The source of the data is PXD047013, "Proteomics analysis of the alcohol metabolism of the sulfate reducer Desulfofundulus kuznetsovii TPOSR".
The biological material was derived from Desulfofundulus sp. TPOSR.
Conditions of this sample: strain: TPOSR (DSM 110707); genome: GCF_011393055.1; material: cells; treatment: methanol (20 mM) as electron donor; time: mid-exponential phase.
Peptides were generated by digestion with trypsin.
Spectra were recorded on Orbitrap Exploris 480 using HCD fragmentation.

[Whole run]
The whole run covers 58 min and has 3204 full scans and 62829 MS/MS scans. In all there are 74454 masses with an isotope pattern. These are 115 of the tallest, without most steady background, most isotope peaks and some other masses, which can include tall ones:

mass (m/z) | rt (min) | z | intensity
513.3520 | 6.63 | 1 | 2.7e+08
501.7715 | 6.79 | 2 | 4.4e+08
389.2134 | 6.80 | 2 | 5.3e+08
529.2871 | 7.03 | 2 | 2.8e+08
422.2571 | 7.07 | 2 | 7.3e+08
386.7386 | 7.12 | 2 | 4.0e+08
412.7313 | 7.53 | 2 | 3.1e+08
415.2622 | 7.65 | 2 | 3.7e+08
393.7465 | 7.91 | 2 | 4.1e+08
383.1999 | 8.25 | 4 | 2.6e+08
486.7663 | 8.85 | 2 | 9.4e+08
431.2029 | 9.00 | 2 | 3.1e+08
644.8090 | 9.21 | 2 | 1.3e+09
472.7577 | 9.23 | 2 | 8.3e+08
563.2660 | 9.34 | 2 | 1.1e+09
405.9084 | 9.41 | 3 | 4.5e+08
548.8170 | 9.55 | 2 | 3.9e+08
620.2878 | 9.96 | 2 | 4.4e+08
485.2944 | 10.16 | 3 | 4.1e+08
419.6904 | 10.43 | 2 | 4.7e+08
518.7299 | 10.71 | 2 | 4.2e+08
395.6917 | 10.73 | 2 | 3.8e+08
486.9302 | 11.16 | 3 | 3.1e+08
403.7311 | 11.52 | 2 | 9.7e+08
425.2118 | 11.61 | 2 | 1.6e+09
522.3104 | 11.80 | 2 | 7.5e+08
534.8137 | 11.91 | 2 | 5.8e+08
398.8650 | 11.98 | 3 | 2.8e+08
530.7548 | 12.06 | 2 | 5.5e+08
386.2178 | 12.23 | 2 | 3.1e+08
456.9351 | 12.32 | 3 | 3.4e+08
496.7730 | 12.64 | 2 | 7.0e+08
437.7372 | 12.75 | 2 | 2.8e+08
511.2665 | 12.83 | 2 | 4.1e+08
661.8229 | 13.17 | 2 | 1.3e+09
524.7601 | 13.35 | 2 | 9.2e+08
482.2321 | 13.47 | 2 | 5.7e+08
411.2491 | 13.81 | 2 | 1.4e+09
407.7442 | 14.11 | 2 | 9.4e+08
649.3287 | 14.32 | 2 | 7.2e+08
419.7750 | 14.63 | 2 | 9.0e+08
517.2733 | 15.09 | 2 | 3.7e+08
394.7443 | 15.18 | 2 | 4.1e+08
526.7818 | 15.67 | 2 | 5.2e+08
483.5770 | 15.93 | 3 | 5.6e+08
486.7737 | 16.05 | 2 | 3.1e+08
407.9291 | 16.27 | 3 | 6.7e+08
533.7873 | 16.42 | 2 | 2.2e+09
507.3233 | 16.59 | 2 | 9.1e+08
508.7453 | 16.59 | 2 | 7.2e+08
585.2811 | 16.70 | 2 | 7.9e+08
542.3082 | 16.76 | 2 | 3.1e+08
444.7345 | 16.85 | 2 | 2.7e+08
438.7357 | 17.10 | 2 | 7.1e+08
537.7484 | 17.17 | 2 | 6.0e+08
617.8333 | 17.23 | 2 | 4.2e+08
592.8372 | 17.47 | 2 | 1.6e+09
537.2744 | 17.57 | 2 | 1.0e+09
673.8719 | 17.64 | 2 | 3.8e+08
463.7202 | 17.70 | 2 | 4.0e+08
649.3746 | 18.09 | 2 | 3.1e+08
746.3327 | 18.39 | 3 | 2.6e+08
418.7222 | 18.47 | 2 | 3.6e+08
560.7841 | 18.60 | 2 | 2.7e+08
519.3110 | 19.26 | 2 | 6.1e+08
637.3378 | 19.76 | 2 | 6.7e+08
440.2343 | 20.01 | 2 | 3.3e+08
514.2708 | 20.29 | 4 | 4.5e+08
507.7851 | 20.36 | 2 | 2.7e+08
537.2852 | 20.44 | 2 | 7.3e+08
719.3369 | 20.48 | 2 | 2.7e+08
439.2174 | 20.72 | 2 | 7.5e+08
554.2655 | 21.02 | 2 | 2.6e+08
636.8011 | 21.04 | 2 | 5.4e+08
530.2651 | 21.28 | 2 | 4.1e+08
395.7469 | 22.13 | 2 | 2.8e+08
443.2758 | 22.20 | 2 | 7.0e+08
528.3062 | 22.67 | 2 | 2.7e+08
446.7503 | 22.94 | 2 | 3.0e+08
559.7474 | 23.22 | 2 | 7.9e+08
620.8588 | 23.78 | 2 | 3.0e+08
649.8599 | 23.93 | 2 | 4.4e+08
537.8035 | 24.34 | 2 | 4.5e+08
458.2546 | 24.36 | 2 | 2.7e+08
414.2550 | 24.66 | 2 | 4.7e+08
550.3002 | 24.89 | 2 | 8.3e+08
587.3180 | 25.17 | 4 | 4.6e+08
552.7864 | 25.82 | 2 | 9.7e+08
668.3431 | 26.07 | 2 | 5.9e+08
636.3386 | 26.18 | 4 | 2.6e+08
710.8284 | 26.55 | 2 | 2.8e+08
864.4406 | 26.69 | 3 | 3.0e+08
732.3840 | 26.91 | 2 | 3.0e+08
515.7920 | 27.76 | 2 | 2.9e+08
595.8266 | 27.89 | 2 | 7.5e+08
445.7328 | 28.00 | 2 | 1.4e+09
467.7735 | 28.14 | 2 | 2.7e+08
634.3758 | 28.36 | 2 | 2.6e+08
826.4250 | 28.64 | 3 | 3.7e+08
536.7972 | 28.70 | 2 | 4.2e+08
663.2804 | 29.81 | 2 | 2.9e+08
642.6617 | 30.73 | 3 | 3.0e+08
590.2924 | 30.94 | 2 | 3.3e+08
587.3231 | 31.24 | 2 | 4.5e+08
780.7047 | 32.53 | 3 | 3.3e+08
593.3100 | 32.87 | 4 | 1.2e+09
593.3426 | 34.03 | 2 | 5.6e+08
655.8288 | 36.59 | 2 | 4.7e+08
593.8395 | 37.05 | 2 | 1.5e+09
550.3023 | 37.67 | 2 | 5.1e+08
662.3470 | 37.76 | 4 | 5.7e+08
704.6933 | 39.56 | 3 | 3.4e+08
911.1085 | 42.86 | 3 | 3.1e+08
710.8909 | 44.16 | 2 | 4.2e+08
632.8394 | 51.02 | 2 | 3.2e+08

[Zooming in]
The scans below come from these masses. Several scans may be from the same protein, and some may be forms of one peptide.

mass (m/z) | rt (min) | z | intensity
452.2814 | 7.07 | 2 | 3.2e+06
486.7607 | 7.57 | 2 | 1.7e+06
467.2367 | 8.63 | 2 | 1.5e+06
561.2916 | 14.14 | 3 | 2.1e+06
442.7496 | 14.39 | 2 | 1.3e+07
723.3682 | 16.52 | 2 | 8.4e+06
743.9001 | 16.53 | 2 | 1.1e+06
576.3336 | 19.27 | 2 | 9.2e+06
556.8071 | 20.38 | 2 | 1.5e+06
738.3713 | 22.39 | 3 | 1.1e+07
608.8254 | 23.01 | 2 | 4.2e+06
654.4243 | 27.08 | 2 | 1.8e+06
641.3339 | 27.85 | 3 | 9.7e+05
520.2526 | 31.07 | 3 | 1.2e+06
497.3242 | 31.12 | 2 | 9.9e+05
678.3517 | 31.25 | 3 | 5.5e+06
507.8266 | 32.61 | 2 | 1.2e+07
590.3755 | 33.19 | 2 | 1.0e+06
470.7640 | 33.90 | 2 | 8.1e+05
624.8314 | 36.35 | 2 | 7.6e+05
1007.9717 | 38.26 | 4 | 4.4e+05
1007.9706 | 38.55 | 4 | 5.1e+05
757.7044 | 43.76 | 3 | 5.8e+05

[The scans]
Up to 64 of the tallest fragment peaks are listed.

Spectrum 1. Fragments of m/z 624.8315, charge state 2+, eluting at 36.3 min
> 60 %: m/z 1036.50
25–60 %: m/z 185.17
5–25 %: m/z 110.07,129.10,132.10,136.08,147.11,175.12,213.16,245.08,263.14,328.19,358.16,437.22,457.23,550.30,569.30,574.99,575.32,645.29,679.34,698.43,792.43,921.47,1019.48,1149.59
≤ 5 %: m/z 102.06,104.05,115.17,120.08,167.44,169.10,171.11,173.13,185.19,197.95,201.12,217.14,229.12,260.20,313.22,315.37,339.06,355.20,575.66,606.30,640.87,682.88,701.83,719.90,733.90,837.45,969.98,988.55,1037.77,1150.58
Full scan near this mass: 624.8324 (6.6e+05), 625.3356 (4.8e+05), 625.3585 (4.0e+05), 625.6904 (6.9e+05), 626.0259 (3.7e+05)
Best candidate: VIDELEIFDR (near certain)
Protein: 2-oxoglutarate ferredoxin oxidoreductase subunit beta (SAMN02745219_02231, A0A1M6I7J2, Desulfofundulus thermosubterraneus)
Peak labels:
175.12  y1
437.22  y3
550.30  y4
679.34  y5
792.43  y6
921.47  y7
1036.50  y8
1149.59  y9
213.16  b2
328.19  b3
457.23  b4
1019.48  y8-NH3
185.17  a2
201.12  int. ID-CO
229.12  int. ID
245.08  int. DE
358.16  int. IDE
102.06  immonium E
120.08  immonium F

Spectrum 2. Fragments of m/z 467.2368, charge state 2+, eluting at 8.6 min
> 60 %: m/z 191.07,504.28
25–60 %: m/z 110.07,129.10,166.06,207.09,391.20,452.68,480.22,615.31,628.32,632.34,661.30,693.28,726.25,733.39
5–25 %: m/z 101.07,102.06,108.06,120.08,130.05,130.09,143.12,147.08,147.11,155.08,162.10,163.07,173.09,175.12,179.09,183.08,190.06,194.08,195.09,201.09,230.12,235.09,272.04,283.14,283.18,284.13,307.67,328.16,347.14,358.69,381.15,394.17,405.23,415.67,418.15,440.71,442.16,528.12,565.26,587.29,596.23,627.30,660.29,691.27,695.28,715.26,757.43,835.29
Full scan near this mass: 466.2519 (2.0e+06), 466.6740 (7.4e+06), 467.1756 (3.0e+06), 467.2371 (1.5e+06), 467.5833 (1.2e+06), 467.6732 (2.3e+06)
Best candidate: EATQLRTD (near certain)
Protein: chorismate mutase (SAMN02745219_02007, A0A1M6HGD6, Desulfofundulus thermosubterraneus)
Peak labels:
235.09  y2
391.20  y3
504.28  y4
632.34  y5
733.39  y6
201.09  b2
615.31  y5-NH3
307.67  y5-H2O 2+
358.69  y6-NH3 2+
183.08  b2-H2O
284.13  b3-H2O
102.06  a1
173.09  a2
101.07  immonium Q

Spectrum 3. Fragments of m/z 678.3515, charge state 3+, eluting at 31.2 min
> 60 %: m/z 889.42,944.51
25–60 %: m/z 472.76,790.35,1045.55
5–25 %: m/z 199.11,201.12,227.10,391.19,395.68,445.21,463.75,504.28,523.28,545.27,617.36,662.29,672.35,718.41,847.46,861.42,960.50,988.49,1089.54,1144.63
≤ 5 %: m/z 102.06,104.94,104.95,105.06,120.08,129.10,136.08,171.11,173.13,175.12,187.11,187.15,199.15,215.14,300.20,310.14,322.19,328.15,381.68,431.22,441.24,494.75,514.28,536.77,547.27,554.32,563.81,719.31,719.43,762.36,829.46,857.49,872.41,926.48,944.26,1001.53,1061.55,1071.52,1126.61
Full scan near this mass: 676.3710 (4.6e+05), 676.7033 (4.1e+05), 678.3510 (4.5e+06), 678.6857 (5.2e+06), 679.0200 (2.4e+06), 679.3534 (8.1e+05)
Best candidate: NRFEDGAVVTPETLLSER (near certain)
Protein: Large ribosomal subunit protein uL15 (rplO, A0A1M6G9G5, Desulfofundulus thermosubterraneus)
Peak labels:
175.12  y1
391.19  y3
504.28  y4
617.36  y5
718.41  y6
847.46  y7
944.51  y8
472.76  y8 2+
1045.55  y9
523.28  y9 2+
1144.63  y10
547.27  b4
662.29  b5
719.31  b6
790.35  b7
395.68  b7 2+
889.42  b8
445.21  b8 2+
988.49  b9
494.75  b9 2+
1089.54  b10
545.27  b10 2+
463.75  y8-H2O 2+
514.28  y9-H2O 2+
1126.61  y10-H2O
563.81  y10-H2O 2+
1071.52  b10-H2O
762.36  a7
861.42  a8
960.50  a9
672.35  precursor-H2O 3+
171.11  int. AV
173.13  int. VT-CO
187.15  int. TL-CO
199.11  int. TP
199.15  int. VV
201.12  int. VT
215.14  int. TL
227.10  int. PE
300.20  int. VVT
310.14  int. TPE-H2O
328.15  int. TPE
441.24  int. PETL
102.06  immonium E
120.08  immonium F

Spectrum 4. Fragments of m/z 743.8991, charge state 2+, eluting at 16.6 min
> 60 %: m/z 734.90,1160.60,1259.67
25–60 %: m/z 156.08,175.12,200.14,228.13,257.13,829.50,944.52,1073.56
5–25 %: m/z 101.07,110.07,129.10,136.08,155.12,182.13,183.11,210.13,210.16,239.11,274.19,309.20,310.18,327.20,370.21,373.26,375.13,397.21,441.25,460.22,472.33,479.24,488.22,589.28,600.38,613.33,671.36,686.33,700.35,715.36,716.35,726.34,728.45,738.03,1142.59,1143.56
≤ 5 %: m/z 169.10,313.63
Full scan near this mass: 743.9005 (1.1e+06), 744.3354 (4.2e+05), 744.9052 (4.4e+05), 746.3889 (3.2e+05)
Best candidate: QVVSEDTQQVVVR (near certain)
Protein: LysM domain-containing protein (SAMN02745219_03233, A0A1M6LT31, Desulfofundulus thermosubterraneus)
Peak labels:
175.12  y1
274.19  y2
373.26  y3
472.33  y4
600.38  y5
728.45  y6
829.50  y7
944.52  y8
1073.56  y9
1160.60  y10
1259.67  y11
228.13  b2
327.20  b3
1142.59  y10-H2O
1143.56  y10-NH3
671.36  y12-NH3 2+
210.13  b2-H2O
309.20  b3-H2O
310.18  b3-NH3
397.21  b4-NH3
101.07  a1
200.14  a2
734.90  precursor-H2O 2+
257.13  int. QQ

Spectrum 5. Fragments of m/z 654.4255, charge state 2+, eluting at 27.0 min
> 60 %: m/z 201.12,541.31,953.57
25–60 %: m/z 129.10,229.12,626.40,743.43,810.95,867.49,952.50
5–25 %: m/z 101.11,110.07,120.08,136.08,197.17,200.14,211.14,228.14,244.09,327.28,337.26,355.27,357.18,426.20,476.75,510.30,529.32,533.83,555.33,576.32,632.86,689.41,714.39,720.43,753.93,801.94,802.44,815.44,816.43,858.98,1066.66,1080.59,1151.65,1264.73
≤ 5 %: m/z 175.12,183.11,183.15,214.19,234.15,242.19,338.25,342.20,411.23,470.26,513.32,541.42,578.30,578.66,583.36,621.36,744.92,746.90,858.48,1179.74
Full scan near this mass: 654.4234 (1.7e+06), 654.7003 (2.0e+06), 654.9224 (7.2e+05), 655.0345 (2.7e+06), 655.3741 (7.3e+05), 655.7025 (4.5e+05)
Best candidate: KILPIPAIEVSK (very likely)
Protein: Ketoisovalerate oxidoreductase (GFC01_08270, A0A6N7IQB5, Desulfofundulus thermobenzoicus)
Peak labels:
234.15  y2
743.43  y7
953.57  y9
1066.66  y10
533.83  y10 2+
1179.74  y11
242.19  b2
355.27  b3
129.10  y1-H2O
337.26  b3-H2O
338.25  b3-NH3
101.11  a1
214.19  a2
327.28  a3
411.23  int. PAIE
510.30  int. PAIEV
621.36  int. PIPAIE
Further peaks fit a co-eluting peptide: DILNELLAKHTGQPREK (3+, m/z 654.70): b2 229.12, b3 342.20, y6 714.39, y7 815.44, y8 952.50, y9 1080.59, y11 1264.73

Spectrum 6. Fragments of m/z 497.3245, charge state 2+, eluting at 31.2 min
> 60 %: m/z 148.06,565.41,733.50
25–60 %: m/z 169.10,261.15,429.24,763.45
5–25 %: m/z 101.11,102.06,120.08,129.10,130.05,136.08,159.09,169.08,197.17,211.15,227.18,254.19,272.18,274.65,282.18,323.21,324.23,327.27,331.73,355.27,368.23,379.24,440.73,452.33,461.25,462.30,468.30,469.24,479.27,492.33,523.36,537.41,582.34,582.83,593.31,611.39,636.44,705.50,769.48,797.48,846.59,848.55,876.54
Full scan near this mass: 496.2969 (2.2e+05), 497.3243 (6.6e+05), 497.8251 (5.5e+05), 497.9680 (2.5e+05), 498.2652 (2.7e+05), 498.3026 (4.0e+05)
Best candidate: KILPIPAIE (near certain)
Protein: Ketoisovalerate oxidoreductase (GFC01_08270, A0A6N7IQB5, Desulfofundulus thermobenzoicus)
Peak labels:
148.06  y1
261.15  y2
429.24  y4
355.27  b3
452.33  b4
565.41  b5
331.73  b6 2+
733.50  b7
846.59  b8
130.05  y1-H2O
101.11  a1
327.27  a3
537.41  a5
705.50  a7
169.10  int. PA
211.15  int. LP
227.18  int. IL
282.18  int. IPA
379.24  int. PIPA
102.06  immonium E

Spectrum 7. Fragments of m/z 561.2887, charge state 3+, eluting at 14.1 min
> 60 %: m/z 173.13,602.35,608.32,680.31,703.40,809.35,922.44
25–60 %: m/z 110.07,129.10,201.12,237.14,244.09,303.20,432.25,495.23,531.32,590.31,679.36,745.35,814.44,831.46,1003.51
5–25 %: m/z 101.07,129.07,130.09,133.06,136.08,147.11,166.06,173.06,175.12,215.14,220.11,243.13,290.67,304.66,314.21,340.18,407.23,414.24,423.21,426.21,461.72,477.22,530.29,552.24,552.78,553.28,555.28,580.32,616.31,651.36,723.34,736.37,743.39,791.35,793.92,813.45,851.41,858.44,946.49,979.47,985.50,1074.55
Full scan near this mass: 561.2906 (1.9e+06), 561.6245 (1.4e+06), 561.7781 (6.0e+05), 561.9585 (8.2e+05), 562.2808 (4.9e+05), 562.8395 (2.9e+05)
Best candidate: VHGGGSLAGDQTAVEGVK (near certain)
Protein: DctP family TRAP transporter solute-binding subunit (GFC01_00345, A0A6N7IM54, Desulfofundulus thermobenzoicus)
Peak labels:
147.11  y1
303.20  y3
432.25  y4
531.32  y5
602.35  y6
703.40  y7
831.46  y8
946.49  y9
1003.51  y10
1074.55  y11
237.14  b2
495.23  b6
608.32  b7
304.66  b7 2+
679.36  b8
340.18  b8 2+
736.37  b9
851.41  b10
426.21  b10 2+
979.47  b11
129.10  y1-H2O
130.09  y1-NH3
414.24  y4-H2O
813.45  y8-H2O
814.44  y8-NH3
407.23  y8-H2O 2+
985.50  y10-H2O
477.22  b6-H2O
590.31  b7-H2O
580.32  a7
651.36  a8
129.07  int. AG
173.06  int. GD
173.13  int. SL-CO
201.12  int. SL
244.09  int. DQ
101.07  immonium Q
110.07  immonium H

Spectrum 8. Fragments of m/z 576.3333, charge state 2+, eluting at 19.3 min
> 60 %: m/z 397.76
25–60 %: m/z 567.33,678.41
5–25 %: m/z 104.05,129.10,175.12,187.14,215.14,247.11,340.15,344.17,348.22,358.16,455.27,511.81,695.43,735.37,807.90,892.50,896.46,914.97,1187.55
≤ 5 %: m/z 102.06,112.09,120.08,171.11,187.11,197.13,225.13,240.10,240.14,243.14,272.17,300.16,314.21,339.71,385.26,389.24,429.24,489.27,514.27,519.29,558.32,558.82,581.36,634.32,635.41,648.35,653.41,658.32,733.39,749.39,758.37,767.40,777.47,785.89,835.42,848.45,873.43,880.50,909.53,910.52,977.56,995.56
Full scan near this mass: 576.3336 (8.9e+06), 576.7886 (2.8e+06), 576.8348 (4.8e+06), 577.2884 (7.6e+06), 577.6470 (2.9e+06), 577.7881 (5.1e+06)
Best candidate: EIDVPGRLPR (near certain)
Protein: chorismate mutase (SAMN02745219_02007, A0A1M6HGD6, Desulfofundulus thermosubterraneus)
Peak labels:
175.12  y1
272.17  y2
385.26  y3
695.43  y6
348.22  y6 2+
397.76  y7 2+
909.53  y8
455.27  y8 2+
511.81  y9 2+
243.14  b2
358.16  b3
767.40  b7
880.50  b8
581.36  y5-NH3
678.41  y6-NH3
339.71  y6-NH3 2+
777.47  y7-NH3
389.24  y7-NH3 2+
892.50  y8-NH3
225.13  b2-H2O
340.15  b3-H2O
749.39  b7-H2O
102.06  a1
215.14  a2
567.33  precursor-H2O 2+
197.13  int. VP
112.09  immonium R-NH3

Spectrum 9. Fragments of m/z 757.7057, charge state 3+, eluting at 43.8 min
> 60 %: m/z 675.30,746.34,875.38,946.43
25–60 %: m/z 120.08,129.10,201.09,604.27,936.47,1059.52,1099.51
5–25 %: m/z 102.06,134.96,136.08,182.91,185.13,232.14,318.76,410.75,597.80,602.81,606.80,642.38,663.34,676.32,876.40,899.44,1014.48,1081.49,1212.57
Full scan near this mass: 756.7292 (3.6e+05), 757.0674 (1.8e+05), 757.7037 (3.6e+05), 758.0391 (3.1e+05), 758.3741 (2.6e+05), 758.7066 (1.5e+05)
Best candidate: GEGGQGVQSVAEILAEAANEEGR (toss-up); or GEGGQGVQSVAEIIAEAANEEGR (toss-up)
Protein: Ketoisovalerate oxidoreductase (GFC01_08270, A0A6N7IQB5, Desulfofundulus thermobenzoicus)
Peak labels (best match):
232.14  y2
604.27  y5
675.30  y6
746.34  y7
875.38  y8
946.43  y9
1059.52  y10
1014.48  y20 2+
1099.51  b12
1212.57  b13
1081.49  b12-H2O
185.13  int. LA
201.09  int. AE
102.06  immonium E

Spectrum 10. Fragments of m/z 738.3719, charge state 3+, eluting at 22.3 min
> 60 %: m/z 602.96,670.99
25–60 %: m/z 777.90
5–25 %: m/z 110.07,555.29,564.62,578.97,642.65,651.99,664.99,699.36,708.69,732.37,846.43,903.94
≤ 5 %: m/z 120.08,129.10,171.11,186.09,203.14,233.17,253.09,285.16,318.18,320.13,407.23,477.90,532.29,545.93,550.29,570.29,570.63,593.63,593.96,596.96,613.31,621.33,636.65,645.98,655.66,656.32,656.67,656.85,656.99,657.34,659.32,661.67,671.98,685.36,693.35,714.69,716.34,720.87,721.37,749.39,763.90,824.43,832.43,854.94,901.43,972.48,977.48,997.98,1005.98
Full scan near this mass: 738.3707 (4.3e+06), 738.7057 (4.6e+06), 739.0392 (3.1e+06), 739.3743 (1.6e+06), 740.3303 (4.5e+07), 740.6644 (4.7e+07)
Best candidate: FLDRPREGQAAAGAGGHDFGLA (near certain)
Protein: Single-stranded DNA-binding protein (SAMN02745219_00812, A0A1M6D4A4, Desulfofundulus thermosubterraneus)
Peak labels:
203.14  y2
407.23  y4
659.32  y6
716.34  y7
901.43  y10
613.31  y19 3+
532.29  b4
550.29  b9 2+
621.33  b11 2+
656.85  b12 2+
685.36  b13 2+
720.87  b14 2+
749.39  b15 2+
777.90  b16 2+
846.43  b17 2+
903.94  b18 2+
977.48  b19 2+
1005.98  b20 2+
233.17  a2
732.37  precursor-H2O 3+
186.09  int. GAG
318.18  int. FGL
320.13  int. DFG
110.07  immonium H
120.08  immonium F
721.37  b14 2+ 13C

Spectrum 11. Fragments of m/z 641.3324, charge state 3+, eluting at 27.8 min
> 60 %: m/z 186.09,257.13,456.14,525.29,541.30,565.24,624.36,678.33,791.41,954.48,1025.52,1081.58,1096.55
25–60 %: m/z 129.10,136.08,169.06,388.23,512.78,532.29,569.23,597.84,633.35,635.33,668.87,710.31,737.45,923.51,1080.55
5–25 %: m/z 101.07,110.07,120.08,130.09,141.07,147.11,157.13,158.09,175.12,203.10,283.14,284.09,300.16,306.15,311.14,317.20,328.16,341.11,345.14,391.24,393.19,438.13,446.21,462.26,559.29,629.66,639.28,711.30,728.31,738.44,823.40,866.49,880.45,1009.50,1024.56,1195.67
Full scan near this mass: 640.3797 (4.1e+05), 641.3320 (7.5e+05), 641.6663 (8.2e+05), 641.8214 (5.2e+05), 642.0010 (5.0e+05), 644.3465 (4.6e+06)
Best candidate: QGDGDLAAIGTGEIVHAAAR (near certain)
Protein: 2-oxoglutarate ferredoxin oxidoreductase subunit beta (SAMN02745219_02231, A0A1M6I7J2, Desulfofundulus thermosubterraneus)
Peak labels:
175.12  y1
317.20  y3
388.23  y4
525.29  y5
624.36  y6
737.45  y7
866.49  y8
923.51  y9
462.26  y9 2+
1024.56  y10
512.78  y10 2+
1081.58  y11
541.30  y11 2+
597.84  y12 2+
633.35  y13 2+
668.87  y14 2+
186.09  b2
300.16  y3-NH3
532.29  y11-H2O 2+
169.06  b2-NH3
284.09  b3-NH3
341.11  b4-NH3
456.14  b5-NH3
569.23  b6-NH3
639.28  b7-H2O
710.31  b8-H2O
711.30  b8-NH3
823.40  b9-H2O
101.07  a1
158.09  a2
635.33  precursor-H2O 3+
345.14  int. GTGE
110.07  immonium H

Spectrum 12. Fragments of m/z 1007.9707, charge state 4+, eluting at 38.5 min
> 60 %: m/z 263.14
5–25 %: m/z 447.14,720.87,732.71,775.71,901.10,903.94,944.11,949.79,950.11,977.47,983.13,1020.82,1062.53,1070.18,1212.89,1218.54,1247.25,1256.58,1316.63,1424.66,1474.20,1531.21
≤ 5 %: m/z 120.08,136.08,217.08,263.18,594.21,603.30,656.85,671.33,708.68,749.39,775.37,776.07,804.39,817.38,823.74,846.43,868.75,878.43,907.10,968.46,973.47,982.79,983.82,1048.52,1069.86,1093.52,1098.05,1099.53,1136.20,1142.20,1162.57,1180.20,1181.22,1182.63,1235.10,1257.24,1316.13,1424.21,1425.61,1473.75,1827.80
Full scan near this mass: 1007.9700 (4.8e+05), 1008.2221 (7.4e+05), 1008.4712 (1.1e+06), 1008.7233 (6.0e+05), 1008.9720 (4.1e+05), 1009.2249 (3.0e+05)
Best candidate: none found

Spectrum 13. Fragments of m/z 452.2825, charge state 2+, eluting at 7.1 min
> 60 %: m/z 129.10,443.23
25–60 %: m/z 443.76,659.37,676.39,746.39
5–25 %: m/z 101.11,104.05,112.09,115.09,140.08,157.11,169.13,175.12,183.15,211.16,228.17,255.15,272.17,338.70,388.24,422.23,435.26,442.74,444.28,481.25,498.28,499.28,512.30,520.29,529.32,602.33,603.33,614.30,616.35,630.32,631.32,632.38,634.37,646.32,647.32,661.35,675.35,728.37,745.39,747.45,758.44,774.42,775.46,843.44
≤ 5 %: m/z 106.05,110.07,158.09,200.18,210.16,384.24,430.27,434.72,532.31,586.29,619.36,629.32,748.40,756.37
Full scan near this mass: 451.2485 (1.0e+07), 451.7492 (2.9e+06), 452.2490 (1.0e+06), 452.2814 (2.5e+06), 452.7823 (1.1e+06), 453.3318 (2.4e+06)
Best candidate: KVFTRPR (near certain)
Protein: 2-oxoglutarate ferredoxin oxidoreductase subunit beta (SAMN02745219_02231, A0A1M6I7J2, Desulfofundulus thermosubterraneus)
Peak labels:
175.12  y1
272.17  y2
529.32  y4
676.39  y5
338.70  y5 2+
775.46  y6
388.24  y6 2+
228.17  b2
157.11  y1-H2O
158.09  y1-NH3
255.15  y2-NH3
512.30  y4-NH3
659.37  y5-NH3
758.44  y6-NH3
210.16  b2-H2O
101.11  a1
200.18  a2
112.09  immonium R-NH3

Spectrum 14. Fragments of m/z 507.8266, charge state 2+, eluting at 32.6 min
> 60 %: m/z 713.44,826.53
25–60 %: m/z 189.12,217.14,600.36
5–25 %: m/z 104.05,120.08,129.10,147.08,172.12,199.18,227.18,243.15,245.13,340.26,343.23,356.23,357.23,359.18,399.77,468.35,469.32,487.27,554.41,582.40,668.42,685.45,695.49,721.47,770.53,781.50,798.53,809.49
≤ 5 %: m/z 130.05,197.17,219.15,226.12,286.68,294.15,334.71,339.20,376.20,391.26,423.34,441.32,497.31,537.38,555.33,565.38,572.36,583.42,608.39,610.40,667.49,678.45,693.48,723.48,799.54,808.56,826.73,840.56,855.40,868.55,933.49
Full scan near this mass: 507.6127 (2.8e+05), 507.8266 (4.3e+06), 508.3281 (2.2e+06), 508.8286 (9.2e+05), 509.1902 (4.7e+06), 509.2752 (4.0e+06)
Best candidate: MLNKIILIG (near certain)
Protein: Single-stranded DNA-binding protein (SAMN02745219_00812, A0A1M6D4A4, Desulfofundulus thermosubterraneus)
Peak labels:
189.12  y2
245.13  b2
359.18  b3
487.27  b4
600.36  b5
713.44  b6
357.23  b6 2+
826.53  b7
809.49  b7-NH3
217.14  a2
572.36  a5
685.45  a6
199.18  int. II-CO
227.18  int. II
243.15  int. NK
340.26  int. IIL
356.23  int. LNK
468.35  int. KIIL
469.32  int. LNKI
104.05  immonium M

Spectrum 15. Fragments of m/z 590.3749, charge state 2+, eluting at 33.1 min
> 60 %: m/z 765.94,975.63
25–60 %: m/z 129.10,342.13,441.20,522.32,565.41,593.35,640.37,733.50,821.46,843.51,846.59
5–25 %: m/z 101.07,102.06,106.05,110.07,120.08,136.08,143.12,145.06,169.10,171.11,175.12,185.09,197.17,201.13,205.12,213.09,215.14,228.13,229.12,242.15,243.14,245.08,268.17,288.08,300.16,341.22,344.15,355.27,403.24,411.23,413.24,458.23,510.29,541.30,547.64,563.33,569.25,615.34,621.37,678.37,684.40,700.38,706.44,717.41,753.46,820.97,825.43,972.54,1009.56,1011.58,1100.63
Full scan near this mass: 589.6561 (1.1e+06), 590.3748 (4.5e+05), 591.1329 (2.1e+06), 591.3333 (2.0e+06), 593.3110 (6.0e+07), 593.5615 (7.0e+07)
Compared with scan 6, this peptide measures about 186.10 Da heavier. Recurring here: scan 6's b3, b5, b7 and b8. Shifted by that mass: scan 6's y4 to 615.34 (y6 here).
Best candidate: KILPIPAIEVS (near certain)
Protein: Ketoisovalerate oxidoreductase (GFC01_08270, A0A6N7IQB5, Desulfofundulus thermobenzoicus)
Peak labels:
106.05  y1
205.12  y2
615.34  y6
355.27  b3
565.41  b5
733.50  b7
846.59  b8
975.63  b9
102.06  immonium E

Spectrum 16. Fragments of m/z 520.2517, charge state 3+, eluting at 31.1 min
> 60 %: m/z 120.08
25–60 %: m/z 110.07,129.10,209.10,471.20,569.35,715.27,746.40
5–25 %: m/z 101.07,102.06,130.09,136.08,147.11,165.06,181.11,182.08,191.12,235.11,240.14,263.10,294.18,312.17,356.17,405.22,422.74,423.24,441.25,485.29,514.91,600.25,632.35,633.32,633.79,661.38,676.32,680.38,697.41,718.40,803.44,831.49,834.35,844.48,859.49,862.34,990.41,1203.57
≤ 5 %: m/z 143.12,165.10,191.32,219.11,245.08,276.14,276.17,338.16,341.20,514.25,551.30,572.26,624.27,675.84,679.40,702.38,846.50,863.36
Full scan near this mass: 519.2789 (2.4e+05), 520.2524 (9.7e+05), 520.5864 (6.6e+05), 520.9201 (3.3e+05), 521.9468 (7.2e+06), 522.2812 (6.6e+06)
Best candidate: HAFDEDFQKFFK (near certain)
Protein: endopeptidase La (SAMN02745219_03050, A0A1M6L4L8, Desulfofundulus thermosubterraneus)
Peak labels:
147.11  y1
294.18  y2
441.25  y3
569.35  y4
697.41  y5
844.48  y6
422.74  y6 2+
1203.57  y9
209.10  b2
356.17  b3
471.20  b4
600.25  b5
715.27  b6
862.34  b7
990.41  b8
129.10  y1-H2O
130.09  y1-NH3
276.17  y2-H2O
423.24  y3-H2O
680.38  y5-NH3
338.16  b3-H2O
624.27  b10-H2O 2+
181.11  a2
514.25  precursor-H2O 3+
191.12  int. AF-CO
219.11  int. AF
235.11  int. FD-CO
245.08  int. DE
263.10  int. FD
276.14  int. FQ
551.30  int. FQKF
101.07  immonium Q
102.06  immonium E
110.07  immonium H
120.08  immonium F

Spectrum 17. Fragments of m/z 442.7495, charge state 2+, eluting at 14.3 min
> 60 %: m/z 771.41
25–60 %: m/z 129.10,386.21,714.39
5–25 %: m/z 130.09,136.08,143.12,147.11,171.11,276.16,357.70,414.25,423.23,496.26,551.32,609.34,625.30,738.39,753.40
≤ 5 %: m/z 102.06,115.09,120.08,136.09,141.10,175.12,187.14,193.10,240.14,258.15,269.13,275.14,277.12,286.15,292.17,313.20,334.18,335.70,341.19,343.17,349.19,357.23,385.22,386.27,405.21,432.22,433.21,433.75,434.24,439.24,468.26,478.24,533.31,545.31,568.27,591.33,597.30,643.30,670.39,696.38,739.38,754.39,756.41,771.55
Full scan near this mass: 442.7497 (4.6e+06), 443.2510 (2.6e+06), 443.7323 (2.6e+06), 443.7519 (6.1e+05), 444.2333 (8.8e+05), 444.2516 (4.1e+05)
Best candidate: LGYKFEK (near certain)
Protein: Ketoisovalerate oxidoreductase (GFC01_08270, A0A6N7IQB5, Desulfofundulus thermobenzoicus)
Peak labels:
147.11  y1
276.16  y2
423.23  y3
551.32  y4
714.39  y5
357.70  y5 2+
771.41  y6
386.21  y6 2+
171.11  b2
334.18  b3
609.34  b5
738.39  b6
129.10  y1-H2O
130.09  y1-NH3
258.15  y2-H2O
405.21  y3-H2O
533.31  y4-H2O
696.38  y5-H2O
753.40  y6-H2O
143.12  a2
433.75  precursor-H2O 2+
434.24  precursor-NH3 2+
292.17  int. YK
349.19  int. GYK
439.24  int. YKF
496.26  int. GYKF
102.06  immonium E
120.08  immonium F
136.08  immonium Y

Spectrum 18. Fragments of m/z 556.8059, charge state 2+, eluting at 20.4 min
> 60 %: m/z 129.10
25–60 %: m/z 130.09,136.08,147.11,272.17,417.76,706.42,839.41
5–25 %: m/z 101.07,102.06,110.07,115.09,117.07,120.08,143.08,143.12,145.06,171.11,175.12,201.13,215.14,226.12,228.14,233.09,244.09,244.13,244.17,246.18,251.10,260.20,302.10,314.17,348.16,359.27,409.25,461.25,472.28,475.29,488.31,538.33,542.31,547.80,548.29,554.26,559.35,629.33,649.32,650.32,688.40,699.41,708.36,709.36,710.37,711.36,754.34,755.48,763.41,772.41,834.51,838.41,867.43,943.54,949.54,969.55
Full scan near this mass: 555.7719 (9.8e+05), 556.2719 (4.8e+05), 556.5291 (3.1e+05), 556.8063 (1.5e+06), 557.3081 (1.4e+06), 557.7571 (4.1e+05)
Best candidate: YDKFAELVK (near certain)
Protein: DctP family TRAP transporter solute-binding subunit (GFC01_00345, A0A6N7IM54, Desulfofundulus thermobenzoicus)
Peak labels:
147.11  y1
246.18  y2
359.27  y3
488.31  y4
559.35  y5
706.42  y6
834.51  y7
417.76  y7 2+
949.54  y8
554.26  b4
754.34  b6
867.43  b7
129.10  y1-H2O
130.09  y1-NH3
688.40  y6-H2O
409.25  y7-NH3 2+
251.10  a2
547.80  precursor-H2O 2+
548.29  precursor-NH3 2+
244.13  int. DK
314.17  int. AEL
348.16  int. FAE
461.25  int. FAEL
102.06  immonium E
120.08  immonium F
136.08  immonium Y

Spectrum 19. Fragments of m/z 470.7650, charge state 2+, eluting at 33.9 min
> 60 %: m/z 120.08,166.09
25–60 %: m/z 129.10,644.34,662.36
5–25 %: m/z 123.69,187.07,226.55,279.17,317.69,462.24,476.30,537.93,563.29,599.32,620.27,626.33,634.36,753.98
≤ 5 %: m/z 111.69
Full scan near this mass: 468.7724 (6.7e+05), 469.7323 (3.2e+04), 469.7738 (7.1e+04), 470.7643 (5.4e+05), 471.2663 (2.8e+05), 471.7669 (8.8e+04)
Best candidate: GEKFTVIF (near certain)
Protein: 2-oxoglutarate ferredoxin oxidoreductase subunit beta (SAMN02745219_02231, A0A1M6I7J2, Desulfofundulus thermosubterraneus)
Peak labels:
166.09  y1
279.17  y2
187.07  b2
462.24  b4
563.29  b5
662.36  b6
644.34  b6-H2O
634.36  a6
120.08  immonium F

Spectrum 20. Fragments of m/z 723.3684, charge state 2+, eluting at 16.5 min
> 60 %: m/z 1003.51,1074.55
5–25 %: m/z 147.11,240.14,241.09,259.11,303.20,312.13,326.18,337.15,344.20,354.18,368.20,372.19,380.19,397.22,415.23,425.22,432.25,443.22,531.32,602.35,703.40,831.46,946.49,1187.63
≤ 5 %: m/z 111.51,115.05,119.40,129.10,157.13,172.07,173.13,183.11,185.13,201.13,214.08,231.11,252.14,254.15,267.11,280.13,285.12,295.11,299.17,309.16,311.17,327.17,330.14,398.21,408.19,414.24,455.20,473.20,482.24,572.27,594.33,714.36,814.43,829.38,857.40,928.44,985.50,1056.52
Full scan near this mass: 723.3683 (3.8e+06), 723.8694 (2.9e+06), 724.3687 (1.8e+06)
Against scan 7, the neutral mass is about 236.12 Da lighter. Shared peaks include that scan's y4, y5, y6, y7, y8, y9, y10 and y11. Shifted by that mass: that scan's b6 to 259.11 (b4 here), b7 to 372.19 (b5 here), b8 to 443.22 (b6 here).
Best candidate: GGGSLAGDQTAVEGVK (near certain)
Protein: DctP family TRAP transporter solute-binding subunit (GFC01_00345, A0A6N7IM54, Desulfofundulus thermobenzoicus)
Peak labels:
147.11  y1
303.20  y3
432.25  y4
531.32  y5
602.35  y6
703.40  y7
831.46  y8
946.49  y9
1003.51  y10
1074.55  y11
1187.63  y12
115.05  b2
172.07  b3
259.11  b4
372.19  b5
443.22  b6
129.10  y1-H2O
414.24  y4-H2O
814.43  y8-NH3
985.50  y10-H2O
241.09  b4-H2O
354.18  b5-H2O
425.22  b6-H2O
482.24  b7-H2O
231.11  a4
344.20  a5
415.23  a6
714.36  precursor-H2O 2+
157.13  int. LA-CO
173.13  int. SL-CO
183.11  int. SL-H2O
185.13  int. LA
201.13  int. SL

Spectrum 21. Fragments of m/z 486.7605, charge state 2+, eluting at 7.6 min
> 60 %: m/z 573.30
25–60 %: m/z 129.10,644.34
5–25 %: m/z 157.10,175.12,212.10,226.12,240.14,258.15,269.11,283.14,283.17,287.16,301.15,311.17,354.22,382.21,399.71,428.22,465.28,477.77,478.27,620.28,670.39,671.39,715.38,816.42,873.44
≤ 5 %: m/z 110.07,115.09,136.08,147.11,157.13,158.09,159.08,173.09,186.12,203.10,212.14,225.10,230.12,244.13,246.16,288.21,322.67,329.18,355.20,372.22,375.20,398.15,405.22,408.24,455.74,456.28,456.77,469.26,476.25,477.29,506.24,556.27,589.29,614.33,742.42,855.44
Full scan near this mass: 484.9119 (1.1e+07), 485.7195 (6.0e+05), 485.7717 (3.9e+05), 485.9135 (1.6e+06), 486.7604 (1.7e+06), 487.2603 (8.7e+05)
Best candidate: VGTAAPATER (near certain)
Protein: LysM domain-containing protein (SAMN02745219_03233, A0A1M6LT31, Desulfofundulus thermosubterraneus)
Peak labels:
175.12  y1
405.22  y3
476.25  y4
573.30  y5
287.16  y5 2+
644.34  y6
322.67  y6 2+
715.38  y7
816.42  y8
873.44  y9
157.10  b2
258.15  b3
329.18  b4
158.09  y1-NH3
556.27  y5-NH3
399.71  y8-H2O 2+
855.44  y9-H2O
428.22  y9-H2O 2+
240.14  b3-H2O
311.17  b4-H2O
382.21  b5-H2O
129.10  a2
159.08  int. GT
173.09  int. TA
212.10  int. GTA-H2O
226.12  int. TAA-H2O
230.12  int. GTA
244.13  int. TAA
301.15  int. GTAA

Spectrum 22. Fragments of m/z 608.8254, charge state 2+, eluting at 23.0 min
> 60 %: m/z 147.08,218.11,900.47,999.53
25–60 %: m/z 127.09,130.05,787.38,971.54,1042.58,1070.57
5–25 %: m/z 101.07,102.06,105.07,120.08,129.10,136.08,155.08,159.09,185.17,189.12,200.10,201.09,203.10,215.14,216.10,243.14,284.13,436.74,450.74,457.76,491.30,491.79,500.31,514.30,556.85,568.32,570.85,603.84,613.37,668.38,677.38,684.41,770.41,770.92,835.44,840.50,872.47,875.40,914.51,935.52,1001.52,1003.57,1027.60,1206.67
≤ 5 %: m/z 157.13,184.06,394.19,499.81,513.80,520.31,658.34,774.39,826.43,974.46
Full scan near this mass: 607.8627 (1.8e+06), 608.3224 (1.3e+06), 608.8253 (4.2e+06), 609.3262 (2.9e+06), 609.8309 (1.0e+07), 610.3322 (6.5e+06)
Best candidate: ALERGMELVAQ (near certain)
Protein: a variant or close relative of Ketoisovalerate oxidoreductase (GFC01_08270, A0A6N7IQB5, Desulfofundulus thermobenzoicus)
Peak labels:
147.08  y1
218.11  y2
658.34  b6
787.38  b7
394.19  b7 2+
900.47  b8
450.74  b8 2+
999.53  b9
1070.57  b10
130.05  y1-NH3
200.10  y2-H2O
201.09  y2-NH3
157.13  a2
872.47  a8
971.54  a9
1042.58  a10
215.14  int. LE-CO
243.14  int. LE
101.07  immonium Q
102.06  immonium E

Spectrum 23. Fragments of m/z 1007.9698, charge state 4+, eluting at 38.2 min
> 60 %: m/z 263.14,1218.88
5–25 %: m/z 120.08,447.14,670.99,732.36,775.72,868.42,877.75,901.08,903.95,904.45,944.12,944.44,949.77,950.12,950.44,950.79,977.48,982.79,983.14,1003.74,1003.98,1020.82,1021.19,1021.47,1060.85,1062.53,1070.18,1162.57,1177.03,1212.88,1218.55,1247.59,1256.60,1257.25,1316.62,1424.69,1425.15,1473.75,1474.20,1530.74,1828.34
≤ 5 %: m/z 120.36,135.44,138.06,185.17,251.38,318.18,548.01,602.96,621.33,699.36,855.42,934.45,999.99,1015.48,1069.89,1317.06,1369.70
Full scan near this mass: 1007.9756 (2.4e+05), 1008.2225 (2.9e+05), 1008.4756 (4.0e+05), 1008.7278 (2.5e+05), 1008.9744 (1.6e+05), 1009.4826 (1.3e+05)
Best candidate: no confident match

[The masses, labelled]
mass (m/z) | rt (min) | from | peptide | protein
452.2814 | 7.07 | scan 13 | KVFTRPR | 2-oxoglutarate ferredoxin oxidoreductase subunit beta (A0A1M6I7J2)
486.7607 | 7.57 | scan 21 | VGTAAPATER | LysM domain-containing protein (A0A1M6LT31)
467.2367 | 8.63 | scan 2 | EATQLRTD | chorismate mutase (A0A1M6HGD6)
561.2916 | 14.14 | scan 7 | VHGGGSLAGDQTAVEGVK | DctP family TRAP transporter solute-binding subunit (A0A6N7IM54)
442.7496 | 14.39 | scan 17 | LGYKFEK | Ketoisovalerate oxidoreductase (A0A6N7IQB5)
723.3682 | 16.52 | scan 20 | GGGSLAGDQTAVEGVK | DctP family TRAP transporter solute-binding subunit (A0A6N7IM54)
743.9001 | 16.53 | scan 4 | QVVSEDTQQVVVR | LysM domain-containing protein (A0A1M6LT31)
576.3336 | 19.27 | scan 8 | EIDVPGRLPR | chorismate mutase (A0A1M6HGD6)
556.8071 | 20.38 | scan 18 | YDKFAELVK | DctP family TRAP transporter solute-binding subunit (A0A6N7IM54)
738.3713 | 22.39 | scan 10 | FLDRPREGQAAAGAGGHDFGLA | Single-stranded DNA-binding protein (A0A1M6D4A4)
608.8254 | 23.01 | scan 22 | ALERGMELVAQ | a variant or close relative of Ketoisovalerate oxidoreductase (A0A6N7IQB5)
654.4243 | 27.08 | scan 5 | KILPIPAIEVSK | Ketoisovalerate oxidoreductase (A0A6N7IQB5)
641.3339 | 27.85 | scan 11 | QGDGDLAAIGTGEIVHAAAR | 2-oxoglutarate ferredoxin oxidoreductase subunit beta (A0A1M6I7J2)
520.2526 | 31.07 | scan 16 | HAFDEDFQKFFK | endopeptidase La (A0A1M6L4L8)
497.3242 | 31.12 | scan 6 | KILPIPAIE | Ketoisovalerate oxidoreductase (A0A6N7IQB5)
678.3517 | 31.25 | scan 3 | NRFEDGAVVTPETLLSER | rplO
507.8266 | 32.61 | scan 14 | MLNKIILIG | Single-stranded DNA-binding protein (A0A1M6D4A4)
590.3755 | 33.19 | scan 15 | KILPIPAIEVS | Ketoisovalerate oxidoreductase (A0A6N7IQB5)
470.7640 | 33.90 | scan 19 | GEKFTVIF | 2-oxoglutarate ferredoxin oxidoreductase subunit beta (A0A1M6I7J2)
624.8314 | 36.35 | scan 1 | VIDELEIFDR | 2-oxoglutarate ferredoxin oxidoreductase subunit beta (A0A1M6I7J2)
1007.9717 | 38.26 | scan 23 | not assigned | -
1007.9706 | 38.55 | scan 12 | not assigned | -
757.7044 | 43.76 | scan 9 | GEGGQGVQSVAEILAEAANEEGR (I or L uncertain) | Ketoisovalerate oxidoreductase (A0A6N7IQB5)

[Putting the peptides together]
- Scans 1, 11, 13 and 19: 4 peptides of 2-oxoglutarate ferredoxin oxidoreductase subunit beta (SAMN02745219_02231, A0A1M6I7J2, Desulfofundulus thermosubterraneus). These scans cover residues 3-9, 34-43 and 92-119 of its 248 residues.
- Scans 2 and 8: 2 peptides of chorismate mutase (SAMN02745219_02007, A0A1M6HGD6, Desulfofundulus thermosubterraneus). These scans cover residues 81-90 and 114-121 of its 125 residues.
- Scans 4 and 21: 2 peptides of LysM domain-containing protein (SAMN02745219_03233, A0A1M6LT31, Desulfofundulus thermosubterraneus). These scans cover residues 2-11 and 16-28 of its 514 residues.
- Scans 5, 6, 9, 15, 17 and 22: 6 peptides of Ketoisovalerate oxidoreductase (GFC01_08270, A0A6N7IQB5, Desulfofundulus thermobenzoicus) or of its close relatives.
- Scans 7, 18 and 20: 3 peptides of DctP family TRAP transporter solute-binding subunit (GFC01_00345, A0A6N7IM54, Desulfofundulus thermobenzoicus). These scans cover residues 77-85 and 96-113 of its 364 residues.
- Scans 10 and 14: 2 peptides of Single-stranded DNA-binding protein (SAMN02745219_00812, A0A1M6D4A4, Desulfofundulus thermosubterraneus). These scans cover residues 1-9 and 102-123 of its 139 residues.